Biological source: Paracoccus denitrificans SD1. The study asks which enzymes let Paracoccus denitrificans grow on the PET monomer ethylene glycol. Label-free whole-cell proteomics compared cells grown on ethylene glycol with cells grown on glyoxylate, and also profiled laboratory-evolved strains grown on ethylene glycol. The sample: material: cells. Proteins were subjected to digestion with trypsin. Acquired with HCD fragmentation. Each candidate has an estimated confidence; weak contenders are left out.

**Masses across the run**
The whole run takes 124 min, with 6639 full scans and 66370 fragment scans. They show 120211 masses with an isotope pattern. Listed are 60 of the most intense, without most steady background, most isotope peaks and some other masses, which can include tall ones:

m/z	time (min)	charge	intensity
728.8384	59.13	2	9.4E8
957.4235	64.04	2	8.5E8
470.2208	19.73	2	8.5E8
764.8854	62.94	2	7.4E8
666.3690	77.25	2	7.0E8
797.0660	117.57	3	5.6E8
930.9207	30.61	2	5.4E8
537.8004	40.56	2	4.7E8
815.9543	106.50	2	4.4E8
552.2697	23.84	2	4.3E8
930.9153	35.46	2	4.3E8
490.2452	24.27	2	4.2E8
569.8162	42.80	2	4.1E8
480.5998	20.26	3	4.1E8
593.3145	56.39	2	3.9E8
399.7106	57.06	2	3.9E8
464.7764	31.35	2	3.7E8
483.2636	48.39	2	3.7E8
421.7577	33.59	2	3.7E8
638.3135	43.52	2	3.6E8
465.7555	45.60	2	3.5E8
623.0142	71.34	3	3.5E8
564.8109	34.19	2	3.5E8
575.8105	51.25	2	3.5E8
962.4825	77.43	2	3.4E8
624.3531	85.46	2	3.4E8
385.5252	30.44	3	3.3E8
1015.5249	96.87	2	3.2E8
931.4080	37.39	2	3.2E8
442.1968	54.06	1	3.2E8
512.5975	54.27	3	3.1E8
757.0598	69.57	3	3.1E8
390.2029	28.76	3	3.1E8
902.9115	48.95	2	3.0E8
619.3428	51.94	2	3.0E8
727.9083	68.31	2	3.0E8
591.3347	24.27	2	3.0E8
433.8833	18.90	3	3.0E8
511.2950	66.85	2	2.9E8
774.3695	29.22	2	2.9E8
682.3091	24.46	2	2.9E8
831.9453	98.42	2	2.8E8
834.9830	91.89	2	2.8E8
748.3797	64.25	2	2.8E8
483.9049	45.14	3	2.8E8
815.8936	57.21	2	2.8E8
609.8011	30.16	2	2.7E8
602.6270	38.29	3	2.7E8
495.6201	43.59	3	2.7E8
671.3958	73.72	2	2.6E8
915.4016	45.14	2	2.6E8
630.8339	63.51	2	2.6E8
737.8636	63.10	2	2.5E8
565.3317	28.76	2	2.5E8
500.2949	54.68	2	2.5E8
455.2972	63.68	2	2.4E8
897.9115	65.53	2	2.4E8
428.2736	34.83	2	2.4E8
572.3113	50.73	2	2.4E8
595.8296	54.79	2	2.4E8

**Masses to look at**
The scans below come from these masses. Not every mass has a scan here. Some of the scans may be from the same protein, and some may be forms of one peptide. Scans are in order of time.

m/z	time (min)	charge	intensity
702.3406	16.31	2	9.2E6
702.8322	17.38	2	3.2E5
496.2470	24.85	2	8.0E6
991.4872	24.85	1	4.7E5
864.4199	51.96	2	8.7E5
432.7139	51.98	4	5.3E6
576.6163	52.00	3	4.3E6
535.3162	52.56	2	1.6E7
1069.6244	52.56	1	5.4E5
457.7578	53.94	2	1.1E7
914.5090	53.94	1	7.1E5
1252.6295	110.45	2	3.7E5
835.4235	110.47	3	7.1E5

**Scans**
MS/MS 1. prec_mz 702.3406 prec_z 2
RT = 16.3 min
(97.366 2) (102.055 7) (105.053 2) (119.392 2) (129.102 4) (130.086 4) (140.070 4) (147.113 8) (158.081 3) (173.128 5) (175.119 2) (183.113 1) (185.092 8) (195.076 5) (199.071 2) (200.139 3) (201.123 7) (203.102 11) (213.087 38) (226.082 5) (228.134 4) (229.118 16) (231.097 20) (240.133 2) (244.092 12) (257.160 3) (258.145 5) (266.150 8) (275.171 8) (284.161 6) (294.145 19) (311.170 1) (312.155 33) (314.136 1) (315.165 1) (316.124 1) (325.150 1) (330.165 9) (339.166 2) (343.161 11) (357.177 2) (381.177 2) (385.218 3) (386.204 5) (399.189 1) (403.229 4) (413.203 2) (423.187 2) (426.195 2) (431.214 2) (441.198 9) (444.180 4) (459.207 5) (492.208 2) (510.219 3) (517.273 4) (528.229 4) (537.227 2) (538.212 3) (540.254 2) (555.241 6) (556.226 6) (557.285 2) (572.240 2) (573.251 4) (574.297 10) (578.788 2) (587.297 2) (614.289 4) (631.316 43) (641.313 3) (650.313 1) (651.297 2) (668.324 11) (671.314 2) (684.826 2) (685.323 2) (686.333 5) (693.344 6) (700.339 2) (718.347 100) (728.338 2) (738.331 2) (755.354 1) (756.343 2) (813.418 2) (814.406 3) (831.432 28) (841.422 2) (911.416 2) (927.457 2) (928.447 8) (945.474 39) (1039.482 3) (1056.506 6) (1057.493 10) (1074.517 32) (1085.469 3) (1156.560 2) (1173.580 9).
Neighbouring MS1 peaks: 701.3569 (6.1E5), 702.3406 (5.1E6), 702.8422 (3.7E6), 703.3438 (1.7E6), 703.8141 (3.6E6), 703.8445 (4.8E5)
Fragment matches:
ion	m/z
y7	718.347
y6	631.316
y9	945.474
b2-H2O	213.087
b3-H2O	312.155
y10	1074.517
y8	831.432
b2	231.097
int(VE)	229.118
int(EN)	244.092
a2	203.102
b6-H2O	668.324
int(VEN)	343.161
y10-NH3	1057.493
y5	574.297
y11	1173.580
b3	330.165
b4-H2O	441.198
y9-NH3	928.447
y1	147.113
y2	275.171
a1	102.055
int(TV)	201.123
b5-NH3	556.226
y10-H2O	1056.506
b5-H2O	555.241
b6	686.333
y2-NH3	258.145
b4	459.207
int(EN-H2O)	226.082
y3-NH3	386.204
int(TV-CO)	173.128
y6-NH3	614.289
y4	517.273
y3	403.229
y1-H2O	129.102
int(NL)	228.134
b5	573.251
y1-NH3	130.086
y2-H2O	257.160
int(NL-CO)	200.139
y3-H2O	385.218
y8-NH3	814.406
y7-H2O	700.339
int(ENL)	357.177
a4	431.214
y11-NH3	1156.560
y8-H2O	813.418
y11++	587.297
b7-NH3	756.343
int(ENL-H2O)	339.166
y11-NH3++	578.788
y9-H2O	927.457
int(VEN-H2O)	325.150
int(SGGN)	316.124
int(NLS)	315.165
int(TV-H2O)	183.113
b7-H2O	755.354
Suggested sequence: ETVENLSGGNQQK (very high)

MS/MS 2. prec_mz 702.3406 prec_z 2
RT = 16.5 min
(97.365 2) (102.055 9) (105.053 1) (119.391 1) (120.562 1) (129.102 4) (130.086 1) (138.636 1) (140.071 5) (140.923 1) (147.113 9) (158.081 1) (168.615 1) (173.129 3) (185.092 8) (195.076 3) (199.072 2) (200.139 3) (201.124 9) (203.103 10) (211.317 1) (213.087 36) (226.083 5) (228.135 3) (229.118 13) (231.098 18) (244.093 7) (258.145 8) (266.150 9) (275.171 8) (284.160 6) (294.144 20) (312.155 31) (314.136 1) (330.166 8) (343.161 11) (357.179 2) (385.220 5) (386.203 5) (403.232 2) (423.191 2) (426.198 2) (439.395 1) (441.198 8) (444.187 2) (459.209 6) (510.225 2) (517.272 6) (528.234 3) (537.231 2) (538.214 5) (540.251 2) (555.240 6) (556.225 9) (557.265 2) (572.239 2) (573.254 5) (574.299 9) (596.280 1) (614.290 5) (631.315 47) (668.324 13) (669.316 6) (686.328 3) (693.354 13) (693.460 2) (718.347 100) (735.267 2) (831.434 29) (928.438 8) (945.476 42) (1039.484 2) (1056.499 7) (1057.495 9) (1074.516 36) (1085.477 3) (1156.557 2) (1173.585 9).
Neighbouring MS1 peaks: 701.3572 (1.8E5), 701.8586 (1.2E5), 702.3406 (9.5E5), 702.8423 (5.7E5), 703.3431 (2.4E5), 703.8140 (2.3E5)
Same precursor as scan 1 and at about the same time. Shared peaks include scan 1's y4, y5, y6, y7, y8, y9, y10 and y11.
Fragment matches:
ion	m/z
y7	718.347
y6	631.315
y9	945.476
b2-H2O	213.087
y10	1074.516
b3-H2O	312.155
y8	831.434
b2	231.098
b6-H2O	668.324
int(VE)	229.118
int(VEN)	343.161
a2	203.103
y11	1173.585
y1	147.113
b5-NH3	556.225
y10-NH3	1057.495
y5	574.299
int(TV)	201.124
a1	102.055
y2	275.171
b4-H2O	441.198
y2-NH3	258.145
b3	330.166
int(EN)	244.093
y10-H2O	1056.499
b5-H2O	555.240
b4	459.209
y4	517.272
b5	573.254
int(EN-H2O)	226.083
y6-NH3	614.290
y3-NH3	386.203
y3-H2O	385.220
y1-H2O	129.102
b6	686.328
int(NL-CO)	200.139
int(TV-CO)	173.129
int(NL)	228.135
y3	403.232
int(ENL)	357.179
y11-NH3	1156.557
y5-NH3	557.265
y1-NH3	130.086
Suggested sequence: ETVENLSGGNQQK (very high)

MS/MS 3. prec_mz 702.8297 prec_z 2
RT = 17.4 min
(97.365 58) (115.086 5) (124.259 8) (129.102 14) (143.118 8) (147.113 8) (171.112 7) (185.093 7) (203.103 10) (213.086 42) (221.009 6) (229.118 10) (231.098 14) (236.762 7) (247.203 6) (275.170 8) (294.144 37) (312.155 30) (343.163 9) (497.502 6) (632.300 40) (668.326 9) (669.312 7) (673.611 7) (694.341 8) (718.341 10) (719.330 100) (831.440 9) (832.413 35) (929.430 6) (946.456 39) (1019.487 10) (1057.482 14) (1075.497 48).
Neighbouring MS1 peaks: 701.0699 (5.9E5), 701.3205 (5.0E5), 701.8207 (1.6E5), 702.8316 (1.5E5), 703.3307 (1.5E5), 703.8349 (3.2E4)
Relative to scan 1, this peptide measures about 0.98 Da heavier. Shared peaks include that scan's b2, y1 and y2. Moved by the same mass: that scan's y6 to 632.300, y7 to 719.330, y8 to 832.413, y9 to 946.456, y10 to 1075.497.
Fragment matches:
ion	m/z
y7	719.330
y10	1075.497
b2-H2O	213.086
y6	632.300
y9	946.456
y8	832.413
b3-H2O	312.155
y1-H2O	129.102
y10-H2O	1057.482
b2	231.098
a2	203.103
int(VE)	229.118
b6-H2O	668.326
int(VEN)	343.163
y2	275.170
y1	147.113
b6-NH3	669.312
y9-NH3	929.430
Suggested sequence: ETVENLSGGN(+0.98)QQK (moderate); or ETVENLSGGNQ(+0.98)QK (very low)

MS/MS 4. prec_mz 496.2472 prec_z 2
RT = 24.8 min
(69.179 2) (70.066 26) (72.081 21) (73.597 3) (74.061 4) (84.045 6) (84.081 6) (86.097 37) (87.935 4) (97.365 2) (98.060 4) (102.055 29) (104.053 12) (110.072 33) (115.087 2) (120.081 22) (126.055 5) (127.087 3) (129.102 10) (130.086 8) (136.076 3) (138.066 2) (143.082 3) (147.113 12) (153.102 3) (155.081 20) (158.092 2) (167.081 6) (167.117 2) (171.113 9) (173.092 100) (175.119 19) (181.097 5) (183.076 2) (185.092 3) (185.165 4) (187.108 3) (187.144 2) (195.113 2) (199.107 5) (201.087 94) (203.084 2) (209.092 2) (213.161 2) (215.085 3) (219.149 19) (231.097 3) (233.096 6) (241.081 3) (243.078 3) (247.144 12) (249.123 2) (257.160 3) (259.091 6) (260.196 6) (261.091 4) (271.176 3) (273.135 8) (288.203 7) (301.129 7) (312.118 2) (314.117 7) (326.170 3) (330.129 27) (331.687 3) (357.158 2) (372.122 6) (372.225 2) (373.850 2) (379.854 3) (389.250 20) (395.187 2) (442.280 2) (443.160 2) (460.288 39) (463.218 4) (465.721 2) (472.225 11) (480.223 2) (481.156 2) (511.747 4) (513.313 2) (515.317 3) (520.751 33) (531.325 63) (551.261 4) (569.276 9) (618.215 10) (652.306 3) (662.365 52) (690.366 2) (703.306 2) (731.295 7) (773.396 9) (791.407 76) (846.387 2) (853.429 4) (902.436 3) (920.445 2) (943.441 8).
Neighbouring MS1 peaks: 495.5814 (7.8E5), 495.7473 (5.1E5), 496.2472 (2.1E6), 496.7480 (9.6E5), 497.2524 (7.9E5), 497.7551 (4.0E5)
Fragment matches:
ion	m/z
a2	173.092
b2	201.087
y7	791.407
y5	531.325
y6	662.365
y4	460.288
L/I immonium	86.097
E immonium	102.055
b3	330.129
y3	389.250
y1	175.119
M immonium	104.053
y7-H2O	773.396
y2	288.203
int(EM-CO)	233.096
int(EE)	259.091
E-H2O immonium	84.045
T immonium	74.061
int(EM)	261.091
y5-H2O++	257.160
y2-NH3	271.176
int(EE-H2O)	241.081
y6++	331.687
int(EE-CO)	231.097
int(EM-H2O)	243.078
y8-H2O	902.436
int(AA)	143.082
y1-NH3	158.092
int(MA)	203.084
int(AA-CO)	115.087
y4-H2O	442.280
y8	920.445
y3-NH3	372.225
b4-H2O	443.160
b2-H2O	183.076
b3-H2O	312.118
y5-H2O	513.313
Suggested sequence: AEEMAATLR (very high)
Looks chimeric with: HYSDDILK, 2+, precursor 495.75. Ions: y1 147.113, y2 260.196, b2 301.129, b5 618.215, y6 690.366, b6 731.295, y7 853.429

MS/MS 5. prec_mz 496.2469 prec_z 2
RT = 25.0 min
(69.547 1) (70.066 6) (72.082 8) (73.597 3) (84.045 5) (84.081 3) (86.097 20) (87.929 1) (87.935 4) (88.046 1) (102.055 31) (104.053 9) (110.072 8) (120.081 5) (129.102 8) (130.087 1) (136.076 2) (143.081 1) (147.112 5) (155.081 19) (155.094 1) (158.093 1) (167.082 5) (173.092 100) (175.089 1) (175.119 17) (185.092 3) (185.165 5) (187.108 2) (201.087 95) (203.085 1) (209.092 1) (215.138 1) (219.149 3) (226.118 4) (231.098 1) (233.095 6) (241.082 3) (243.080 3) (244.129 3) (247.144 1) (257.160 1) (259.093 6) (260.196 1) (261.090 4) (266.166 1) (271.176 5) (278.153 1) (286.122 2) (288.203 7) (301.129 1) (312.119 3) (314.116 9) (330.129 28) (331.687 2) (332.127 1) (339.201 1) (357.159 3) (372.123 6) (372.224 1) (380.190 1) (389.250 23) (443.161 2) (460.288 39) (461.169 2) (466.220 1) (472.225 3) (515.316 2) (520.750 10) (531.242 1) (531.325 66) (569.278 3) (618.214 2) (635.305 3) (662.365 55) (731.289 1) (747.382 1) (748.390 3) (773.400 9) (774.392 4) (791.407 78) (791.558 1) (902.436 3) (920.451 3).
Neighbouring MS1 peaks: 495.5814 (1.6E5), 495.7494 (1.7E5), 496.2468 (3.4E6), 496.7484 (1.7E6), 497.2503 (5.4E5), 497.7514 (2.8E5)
Same precursor as scan 4 and at about the same time. Recurring here: that scan's y2, y3, y4, y5, y6, y6++, y7 and y8.
Fragment matches:
ion	m/z
a2	173.092
b2	201.087
y7	791.407
y5	531.325
y6	662.365
y4	460.288
E immonium	102.055
b3	330.129
y3	389.250
L/I immonium	86.097
y1	175.119
y7-H2O	773.400
M immonium	104.053
int(EMA-H2O)	314.116
y2	288.203
int(EE)	259.093
int(EM-CO)	233.095
y2-NH3	271.176
E-H2O immonium	84.045
int(AAT-H2O)	226.118
int(EM)	261.090
int(EM-H2O)	243.080
y8-H2O	902.436
int(AAT)	244.129
b3-H2O	312.119
int(EE-H2O)	241.082
y8	920.451
b4-H2O	443.161
y6++	331.687
b4	461.169
int(EE-CO)	231.098
y1-NH3	158.093
int(MA)	203.085
int(AA)	143.081
int(MA-CO)	175.089
y5++	266.166
int(TL)	215.138
y5-H2O++	257.160
int(EMA)	332.127
y3-NH3	372.224
Suggested sequence: AEEMAATLR (very high)

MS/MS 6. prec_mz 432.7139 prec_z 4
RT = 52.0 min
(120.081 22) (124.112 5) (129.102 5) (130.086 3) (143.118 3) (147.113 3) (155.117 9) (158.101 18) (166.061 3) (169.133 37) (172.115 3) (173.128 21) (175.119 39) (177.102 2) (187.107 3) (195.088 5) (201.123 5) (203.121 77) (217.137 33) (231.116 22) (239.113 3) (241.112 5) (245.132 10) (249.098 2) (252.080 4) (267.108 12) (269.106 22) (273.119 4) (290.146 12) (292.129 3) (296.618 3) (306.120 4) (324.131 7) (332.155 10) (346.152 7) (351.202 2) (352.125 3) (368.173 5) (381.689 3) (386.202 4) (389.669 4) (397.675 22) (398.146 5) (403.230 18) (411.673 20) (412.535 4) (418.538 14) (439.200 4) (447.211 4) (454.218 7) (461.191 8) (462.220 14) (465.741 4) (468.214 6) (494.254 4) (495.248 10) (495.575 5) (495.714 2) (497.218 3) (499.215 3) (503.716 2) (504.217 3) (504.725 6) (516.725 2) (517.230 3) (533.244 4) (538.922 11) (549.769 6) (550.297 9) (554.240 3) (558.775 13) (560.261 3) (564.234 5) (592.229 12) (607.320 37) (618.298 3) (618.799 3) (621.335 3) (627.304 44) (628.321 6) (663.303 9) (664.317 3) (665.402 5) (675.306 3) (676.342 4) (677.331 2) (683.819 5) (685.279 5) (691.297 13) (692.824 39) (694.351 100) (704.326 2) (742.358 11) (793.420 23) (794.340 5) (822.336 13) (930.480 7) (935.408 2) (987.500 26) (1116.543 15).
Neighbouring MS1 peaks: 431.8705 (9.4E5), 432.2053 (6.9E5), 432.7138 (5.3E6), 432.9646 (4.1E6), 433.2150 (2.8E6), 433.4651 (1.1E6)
Fragment matches:
ion	m/z
y6	694.351
int(MV-CO)	203.121
y11++	627.304
y12++	692.824
y1	175.119
y5	607.320
a2	217.137
y9	987.500
y7	793.420
int(MH)	269.106
F immonium	120.081
int(MV)	231.116
y3	403.230
y10	1116.543
y12+++	462.220
y11+++	418.538
y10++	558.775
int(HE)	267.108
y2	290.146
y14+++	538.922
y13++	742.358
b2	245.132
y4	550.297
int(HEGH)	461.191
int(HEG)	324.131
y8	930.480
b8++	468.214
y10-H2O++	549.769
int(MH-CO)	241.112
int(MHE)	398.146
int(VMH)	368.173
y12-H2O++	683.819
int(GH)	195.088
int(HEG-H2O)	306.120
y6-H2O	676.342
y8++	465.741
y2-NH3	273.119
y3-NH3	386.202
y9++	494.254
int(SGF)	292.129
y11-H2O++ M+1	618.799
int(VS)	187.107
int(HE-CO)	239.113
int(VMHE)	497.218
y11-H2O++	618.298
int(MVMH)	499.215
y6-NH3	677.331
int(HE-H2O)	249.098
Suggested sequence: IMVMHEGHVSGFLDR (very high)

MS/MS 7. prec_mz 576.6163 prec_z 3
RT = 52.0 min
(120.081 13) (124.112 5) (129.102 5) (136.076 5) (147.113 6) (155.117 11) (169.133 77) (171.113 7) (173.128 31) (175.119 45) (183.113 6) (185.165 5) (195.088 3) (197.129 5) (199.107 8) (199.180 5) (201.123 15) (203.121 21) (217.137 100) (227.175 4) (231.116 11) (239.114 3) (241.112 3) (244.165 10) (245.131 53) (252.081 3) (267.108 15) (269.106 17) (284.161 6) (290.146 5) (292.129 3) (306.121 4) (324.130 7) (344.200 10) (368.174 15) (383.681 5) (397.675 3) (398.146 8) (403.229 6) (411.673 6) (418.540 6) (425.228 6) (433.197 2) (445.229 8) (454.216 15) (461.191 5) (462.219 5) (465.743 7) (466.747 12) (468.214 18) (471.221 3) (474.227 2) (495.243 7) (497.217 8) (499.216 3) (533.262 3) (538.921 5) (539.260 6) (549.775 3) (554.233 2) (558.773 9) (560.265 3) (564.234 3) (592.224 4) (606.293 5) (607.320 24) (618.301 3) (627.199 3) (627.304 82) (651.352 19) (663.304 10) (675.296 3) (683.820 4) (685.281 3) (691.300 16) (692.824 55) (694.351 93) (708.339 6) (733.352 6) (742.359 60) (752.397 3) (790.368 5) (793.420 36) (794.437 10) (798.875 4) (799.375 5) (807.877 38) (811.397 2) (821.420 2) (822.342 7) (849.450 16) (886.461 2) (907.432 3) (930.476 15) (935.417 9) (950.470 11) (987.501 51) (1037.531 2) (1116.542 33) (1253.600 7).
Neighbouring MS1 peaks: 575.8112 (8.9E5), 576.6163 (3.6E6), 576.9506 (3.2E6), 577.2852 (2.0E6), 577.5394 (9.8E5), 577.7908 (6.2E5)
The same neutral mass as scan 6, at another charge and at about the same time. The peaks in common include that scan's y9, y10, y10++, y11++, y12++, y12+++, y13++ and y14+++.
Fragment matches:
ion	m/z
a2	217.137
y6	694.351
y11++	627.304
y13++	742.359
y12++	692.824
b2	245.131
y9	987.501
y1	175.119
y14++	807.877
y7	793.420
y10	1116.542
y5	607.320
int(MV-CO)	203.121
b8++	468.214
int(MH)	269.106
y8	930.476
int(HE)	267.108
int(VMH)	368.174
F immonium	120.081
int(MV)	231.116
b12++	663.304
b3	344.200
y10++	558.773
b8	935.417
int(VMHE)	497.217
int(MHE)	398.146
y11	1253.600
int(HEG)	324.130
y13+++	495.243
y8++	465.743
y13-H2O++	733.352
y14+++ M+1	539.260
y3	403.229
y2	290.146
int(HEGH)	461.191
y14+++	538.921
y14-H2O++ M+1	799.375
y12+++	462.219
y14-H2O++	798.875
int(HEG-H2O)	306.121
y12-H2O++	683.820
int(SGF)	292.129
y10-H2O++	549.775
int(GH)	195.088
y11-H2O++	618.301
int(MVMH)	499.216
a8	907.432
int(HE-CO)	239.114
int(MH-CO)	241.112
Suggested sequence: IMVMHEGHVSGFLDR (very high)
Looks chimeric with: LSTPTPYFPK, 2+, precursor 575.81. Ions: y1 147.113, b2 201.123, y2 244.165, y5 651.352, y6 752.397, y7 849.450, y9 1037.531

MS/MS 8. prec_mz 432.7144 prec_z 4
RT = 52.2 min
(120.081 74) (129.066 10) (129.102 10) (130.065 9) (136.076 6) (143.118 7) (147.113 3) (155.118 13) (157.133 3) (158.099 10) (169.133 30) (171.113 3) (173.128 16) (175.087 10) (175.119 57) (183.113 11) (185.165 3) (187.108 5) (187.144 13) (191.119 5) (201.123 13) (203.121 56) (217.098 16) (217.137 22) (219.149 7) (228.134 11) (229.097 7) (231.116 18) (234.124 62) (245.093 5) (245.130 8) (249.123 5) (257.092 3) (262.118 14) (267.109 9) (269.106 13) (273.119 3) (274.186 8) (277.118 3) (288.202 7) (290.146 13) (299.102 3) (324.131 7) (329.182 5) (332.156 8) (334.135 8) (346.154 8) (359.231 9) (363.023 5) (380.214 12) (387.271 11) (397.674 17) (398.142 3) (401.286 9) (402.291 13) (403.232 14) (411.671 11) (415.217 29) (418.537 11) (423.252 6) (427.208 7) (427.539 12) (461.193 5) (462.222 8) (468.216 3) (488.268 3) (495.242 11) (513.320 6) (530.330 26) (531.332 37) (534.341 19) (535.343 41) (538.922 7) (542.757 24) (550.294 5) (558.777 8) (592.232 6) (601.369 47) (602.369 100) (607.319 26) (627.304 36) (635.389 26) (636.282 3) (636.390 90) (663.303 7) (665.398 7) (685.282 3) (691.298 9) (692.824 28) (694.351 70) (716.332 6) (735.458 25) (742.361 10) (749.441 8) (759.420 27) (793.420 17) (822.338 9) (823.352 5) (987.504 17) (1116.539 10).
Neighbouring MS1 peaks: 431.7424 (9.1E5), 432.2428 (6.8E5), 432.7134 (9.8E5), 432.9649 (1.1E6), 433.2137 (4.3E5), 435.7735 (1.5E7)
Same neutral mass as scan 7, at another charge and at about the same time. Recurring here: that scan's y10, y10++, y11++, y12++, y12+++, y13++, y13+++ and y14+++.
Fragment matches:
ion	m/z
F immonium	120.081
y6	694.351
y1	175.119
y11++	627.304
y12++	692.824
y5	607.319
a2	217.137
y7	793.420
y9	987.504
y3	403.232
y2	290.146
y13+++	495.242
y11+++	418.537
y10	1116.539
y13++	742.361
y12+++	462.222
b2	245.130
y10++	558.777
int(HEG)	324.131
y14+++	538.922
b12++	663.303
y4	550.294
y2-NH3	273.119
b8++	468.216
Suggested sequence: IMVMHEGHVSGFLDR (very high)
Looks chimeric with: GAVTFLVR, 2+, precursor 431.76. Ions: b2 129.066, b3 228.134, y2 274.186, b4 329.182, y3 387.271, y4 534.341, y5 635.389

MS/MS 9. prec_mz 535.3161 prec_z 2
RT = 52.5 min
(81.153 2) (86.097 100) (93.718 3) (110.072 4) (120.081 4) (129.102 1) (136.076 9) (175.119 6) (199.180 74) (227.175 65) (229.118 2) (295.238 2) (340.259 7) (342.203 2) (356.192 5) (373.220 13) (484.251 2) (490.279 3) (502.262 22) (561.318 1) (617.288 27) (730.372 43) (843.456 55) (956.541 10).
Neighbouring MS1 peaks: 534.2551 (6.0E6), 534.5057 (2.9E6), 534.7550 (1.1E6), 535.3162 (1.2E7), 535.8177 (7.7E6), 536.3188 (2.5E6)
Fragment matches:
ion	m/z
L/I immonium	86.097
a2	199.180
b2	227.175
y7	843.456
y6	730.372
y5	617.288
y4	502.262
y3	373.220
y8	956.541
b3	340.259
y1	175.119
y3-NH3	356.192
y4-H2O	484.251
int(ILD)	342.203
int(LD)	229.118
Suggested sequence: ILILDEPTR (high); or IILIDEPTR (very low)

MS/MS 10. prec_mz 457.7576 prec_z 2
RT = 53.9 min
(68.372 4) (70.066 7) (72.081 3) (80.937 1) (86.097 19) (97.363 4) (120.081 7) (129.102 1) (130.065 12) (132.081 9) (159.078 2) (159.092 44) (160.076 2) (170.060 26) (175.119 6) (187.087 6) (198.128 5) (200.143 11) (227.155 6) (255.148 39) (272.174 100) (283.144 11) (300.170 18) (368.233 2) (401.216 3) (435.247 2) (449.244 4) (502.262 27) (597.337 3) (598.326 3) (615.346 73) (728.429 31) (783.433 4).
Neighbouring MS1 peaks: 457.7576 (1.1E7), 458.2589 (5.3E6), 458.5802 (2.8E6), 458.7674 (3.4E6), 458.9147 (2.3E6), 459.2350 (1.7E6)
Fragment matches:
ion	m/z
y2	272.174
y5	615.346
W immonium	159.092
y2-NH3	255.148
y6	728.429
y4	502.262
L/I immonium	86.097
b2	300.170
P immonium	70.066
y1	175.119
p-NH3++	449.244
y5-H2O	597.337
y3	401.216
Suggested sequence: WLLTEPR (very high)

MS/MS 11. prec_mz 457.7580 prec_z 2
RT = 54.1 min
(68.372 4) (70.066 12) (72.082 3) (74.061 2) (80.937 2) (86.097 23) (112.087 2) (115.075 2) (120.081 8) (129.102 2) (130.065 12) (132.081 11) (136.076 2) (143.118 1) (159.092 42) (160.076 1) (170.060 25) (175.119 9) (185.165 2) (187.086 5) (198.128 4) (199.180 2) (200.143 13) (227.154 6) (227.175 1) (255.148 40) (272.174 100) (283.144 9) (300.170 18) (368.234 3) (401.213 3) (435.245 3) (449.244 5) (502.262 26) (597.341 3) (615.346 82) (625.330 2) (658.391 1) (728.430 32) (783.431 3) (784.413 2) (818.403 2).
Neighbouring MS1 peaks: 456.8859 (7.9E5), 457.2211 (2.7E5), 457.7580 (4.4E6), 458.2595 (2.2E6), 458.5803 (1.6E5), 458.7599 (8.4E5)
Same precursor as scan 10 and at about the same time. Shared peaks include scan 10's b2, y1, y2, y3, y4, y5 and y6.
Fragment matches:
ion	m/z
y2	272.174
y5	615.346
W immonium	159.092
y2-NH3	255.148
y6	728.430
y4	502.262
L/I immonium	86.097
b2	300.170
P immonium	70.066
y1	175.119
p-NH3++	449.244
y5-H2O	597.341
y3	401.213
b5-H2O	625.330
int(LL-CO)	199.180
R-NH3 immonium	112.087
T immonium	74.061
int(LL)	227.175
Suggested sequence: WLLTEPR (very high)

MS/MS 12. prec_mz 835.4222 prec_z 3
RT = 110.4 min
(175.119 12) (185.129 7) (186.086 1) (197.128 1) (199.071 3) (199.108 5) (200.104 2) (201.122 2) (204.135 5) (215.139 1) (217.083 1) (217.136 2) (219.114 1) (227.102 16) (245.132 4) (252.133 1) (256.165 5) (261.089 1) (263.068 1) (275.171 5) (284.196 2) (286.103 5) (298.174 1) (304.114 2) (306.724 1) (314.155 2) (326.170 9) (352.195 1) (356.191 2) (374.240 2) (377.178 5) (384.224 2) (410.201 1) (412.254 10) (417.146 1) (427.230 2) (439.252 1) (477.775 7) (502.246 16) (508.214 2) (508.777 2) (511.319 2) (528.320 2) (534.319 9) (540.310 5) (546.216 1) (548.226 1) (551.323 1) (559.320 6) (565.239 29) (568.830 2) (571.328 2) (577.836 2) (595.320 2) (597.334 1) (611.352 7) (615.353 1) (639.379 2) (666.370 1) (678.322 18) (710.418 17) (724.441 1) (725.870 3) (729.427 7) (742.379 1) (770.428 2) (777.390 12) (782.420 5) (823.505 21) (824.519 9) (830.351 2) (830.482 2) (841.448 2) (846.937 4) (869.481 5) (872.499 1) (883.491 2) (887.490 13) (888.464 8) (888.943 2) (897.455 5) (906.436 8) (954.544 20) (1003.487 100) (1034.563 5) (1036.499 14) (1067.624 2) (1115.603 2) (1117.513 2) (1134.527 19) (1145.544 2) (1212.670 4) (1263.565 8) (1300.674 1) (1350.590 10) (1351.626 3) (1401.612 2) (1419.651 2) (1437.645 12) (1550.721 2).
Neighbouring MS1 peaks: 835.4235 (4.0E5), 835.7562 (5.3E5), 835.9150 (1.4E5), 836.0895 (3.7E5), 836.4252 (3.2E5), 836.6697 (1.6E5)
Fragment matches:
ion	m/z
y9	1003.487
y5	565.239
b9	823.505
b10	954.544
y10	1134.527
y6	678.322
b8	710.418
y9++	502.246
int(PE)	227.102
y13	1437.645
y7	777.390
y1	175.119
y12	1350.590
int(PEV)	326.170
y8	906.436
y11	1263.565
b7	611.352
b2	185.129
b6	540.310
y3	377.178
int(PE-CO)	199.108
int(SSE-H2O)	286.103
b3	256.165
int(IM)	245.132
int(SE-H2O)	199.071
b11	1067.624
y4	508.214
int(AQ)	200.104
int(AVI)	284.196
int(IS)	201.122
b4	384.224
int(SSE)	304.114
int(AQGV)	356.191
y14	1550.721
y10-NH3	1117.513
int(IM-CO)	217.136
int(PEVL)	439.252
int(QG)	186.086
int(SE)	217.083
int(EM)	261.089
Suggested sequence: LAAQGVAVIMISSEMPEVLGMSDR (very high)

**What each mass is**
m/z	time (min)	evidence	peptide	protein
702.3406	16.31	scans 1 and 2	ETVENLSGGNQQK	Ribose/galactose/methyl galactoside import ATP-binding protein (A1B2N6)
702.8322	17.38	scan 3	ETVENLSGGN(+0.98)QQK (site uncertain)	Ribose/galactose/methyl galactoside import ATP-binding protein (A1B2N6)
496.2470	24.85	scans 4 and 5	AEEMAATLR	Ribose/galactose/methyl galactoside import ATP-binding protein (A1B2N6)
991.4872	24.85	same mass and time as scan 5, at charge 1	AEEMAATLR	Ribose/galactose/methyl galactoside import ATP-binding protein (A1B2N6)
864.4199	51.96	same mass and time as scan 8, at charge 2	IMVMHEGHVSGFLDR	Ribose/galactose/methyl galactoside import ATP-binding protein (A1B2N6)
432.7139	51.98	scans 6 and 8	IMVMHEGHVSGFLDR	Ribose/galactose/methyl galactoside import ATP-binding protein (A1B2N6)
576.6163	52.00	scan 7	IMVMHEGHVSGFLDR	Ribose/galactose/methyl galactoside import ATP-binding protein (A1B2N6)
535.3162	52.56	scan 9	ILILDEPTR	Ribose/galactose/methyl galactoside import ATP-binding protein (A1B2N6)
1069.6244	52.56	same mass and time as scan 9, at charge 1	ILILDEPTR	Ribose/galactose/methyl galactoside import ATP-binding protein (A1B2N6)
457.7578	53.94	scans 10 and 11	WLLTEPR	Ribose/galactose/methyl galactoside import ATP-binding protein (A1B2N6)
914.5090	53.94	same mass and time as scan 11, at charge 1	WLLTEPR	Ribose/galactose/methyl galactoside import ATP-binding protein (A1B2N6)
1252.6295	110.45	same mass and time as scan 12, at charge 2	LAAQGVAVIMISSEMPEVLGMSDR	Ribose/galactose/methyl galactoside import ATP-binding protein (A1B2N6)
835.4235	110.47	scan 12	LAAQGVAVIMISSEMPEVLGMSDR	Ribose/galactose/methyl galactoside import ATP-binding protein (A1B2N6)

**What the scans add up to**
- Scans 1, 2, 3, 4, 5, 6, 7, 8, 9, 10, 11 and 12: 6 peptides of Ribose/galactose/methyl galactoside import ATP-binding protein (Pden_1683, A1B2N6). These scans cover residues 385-393, 401-413, 419-434 and 451-489 of its 503 residues.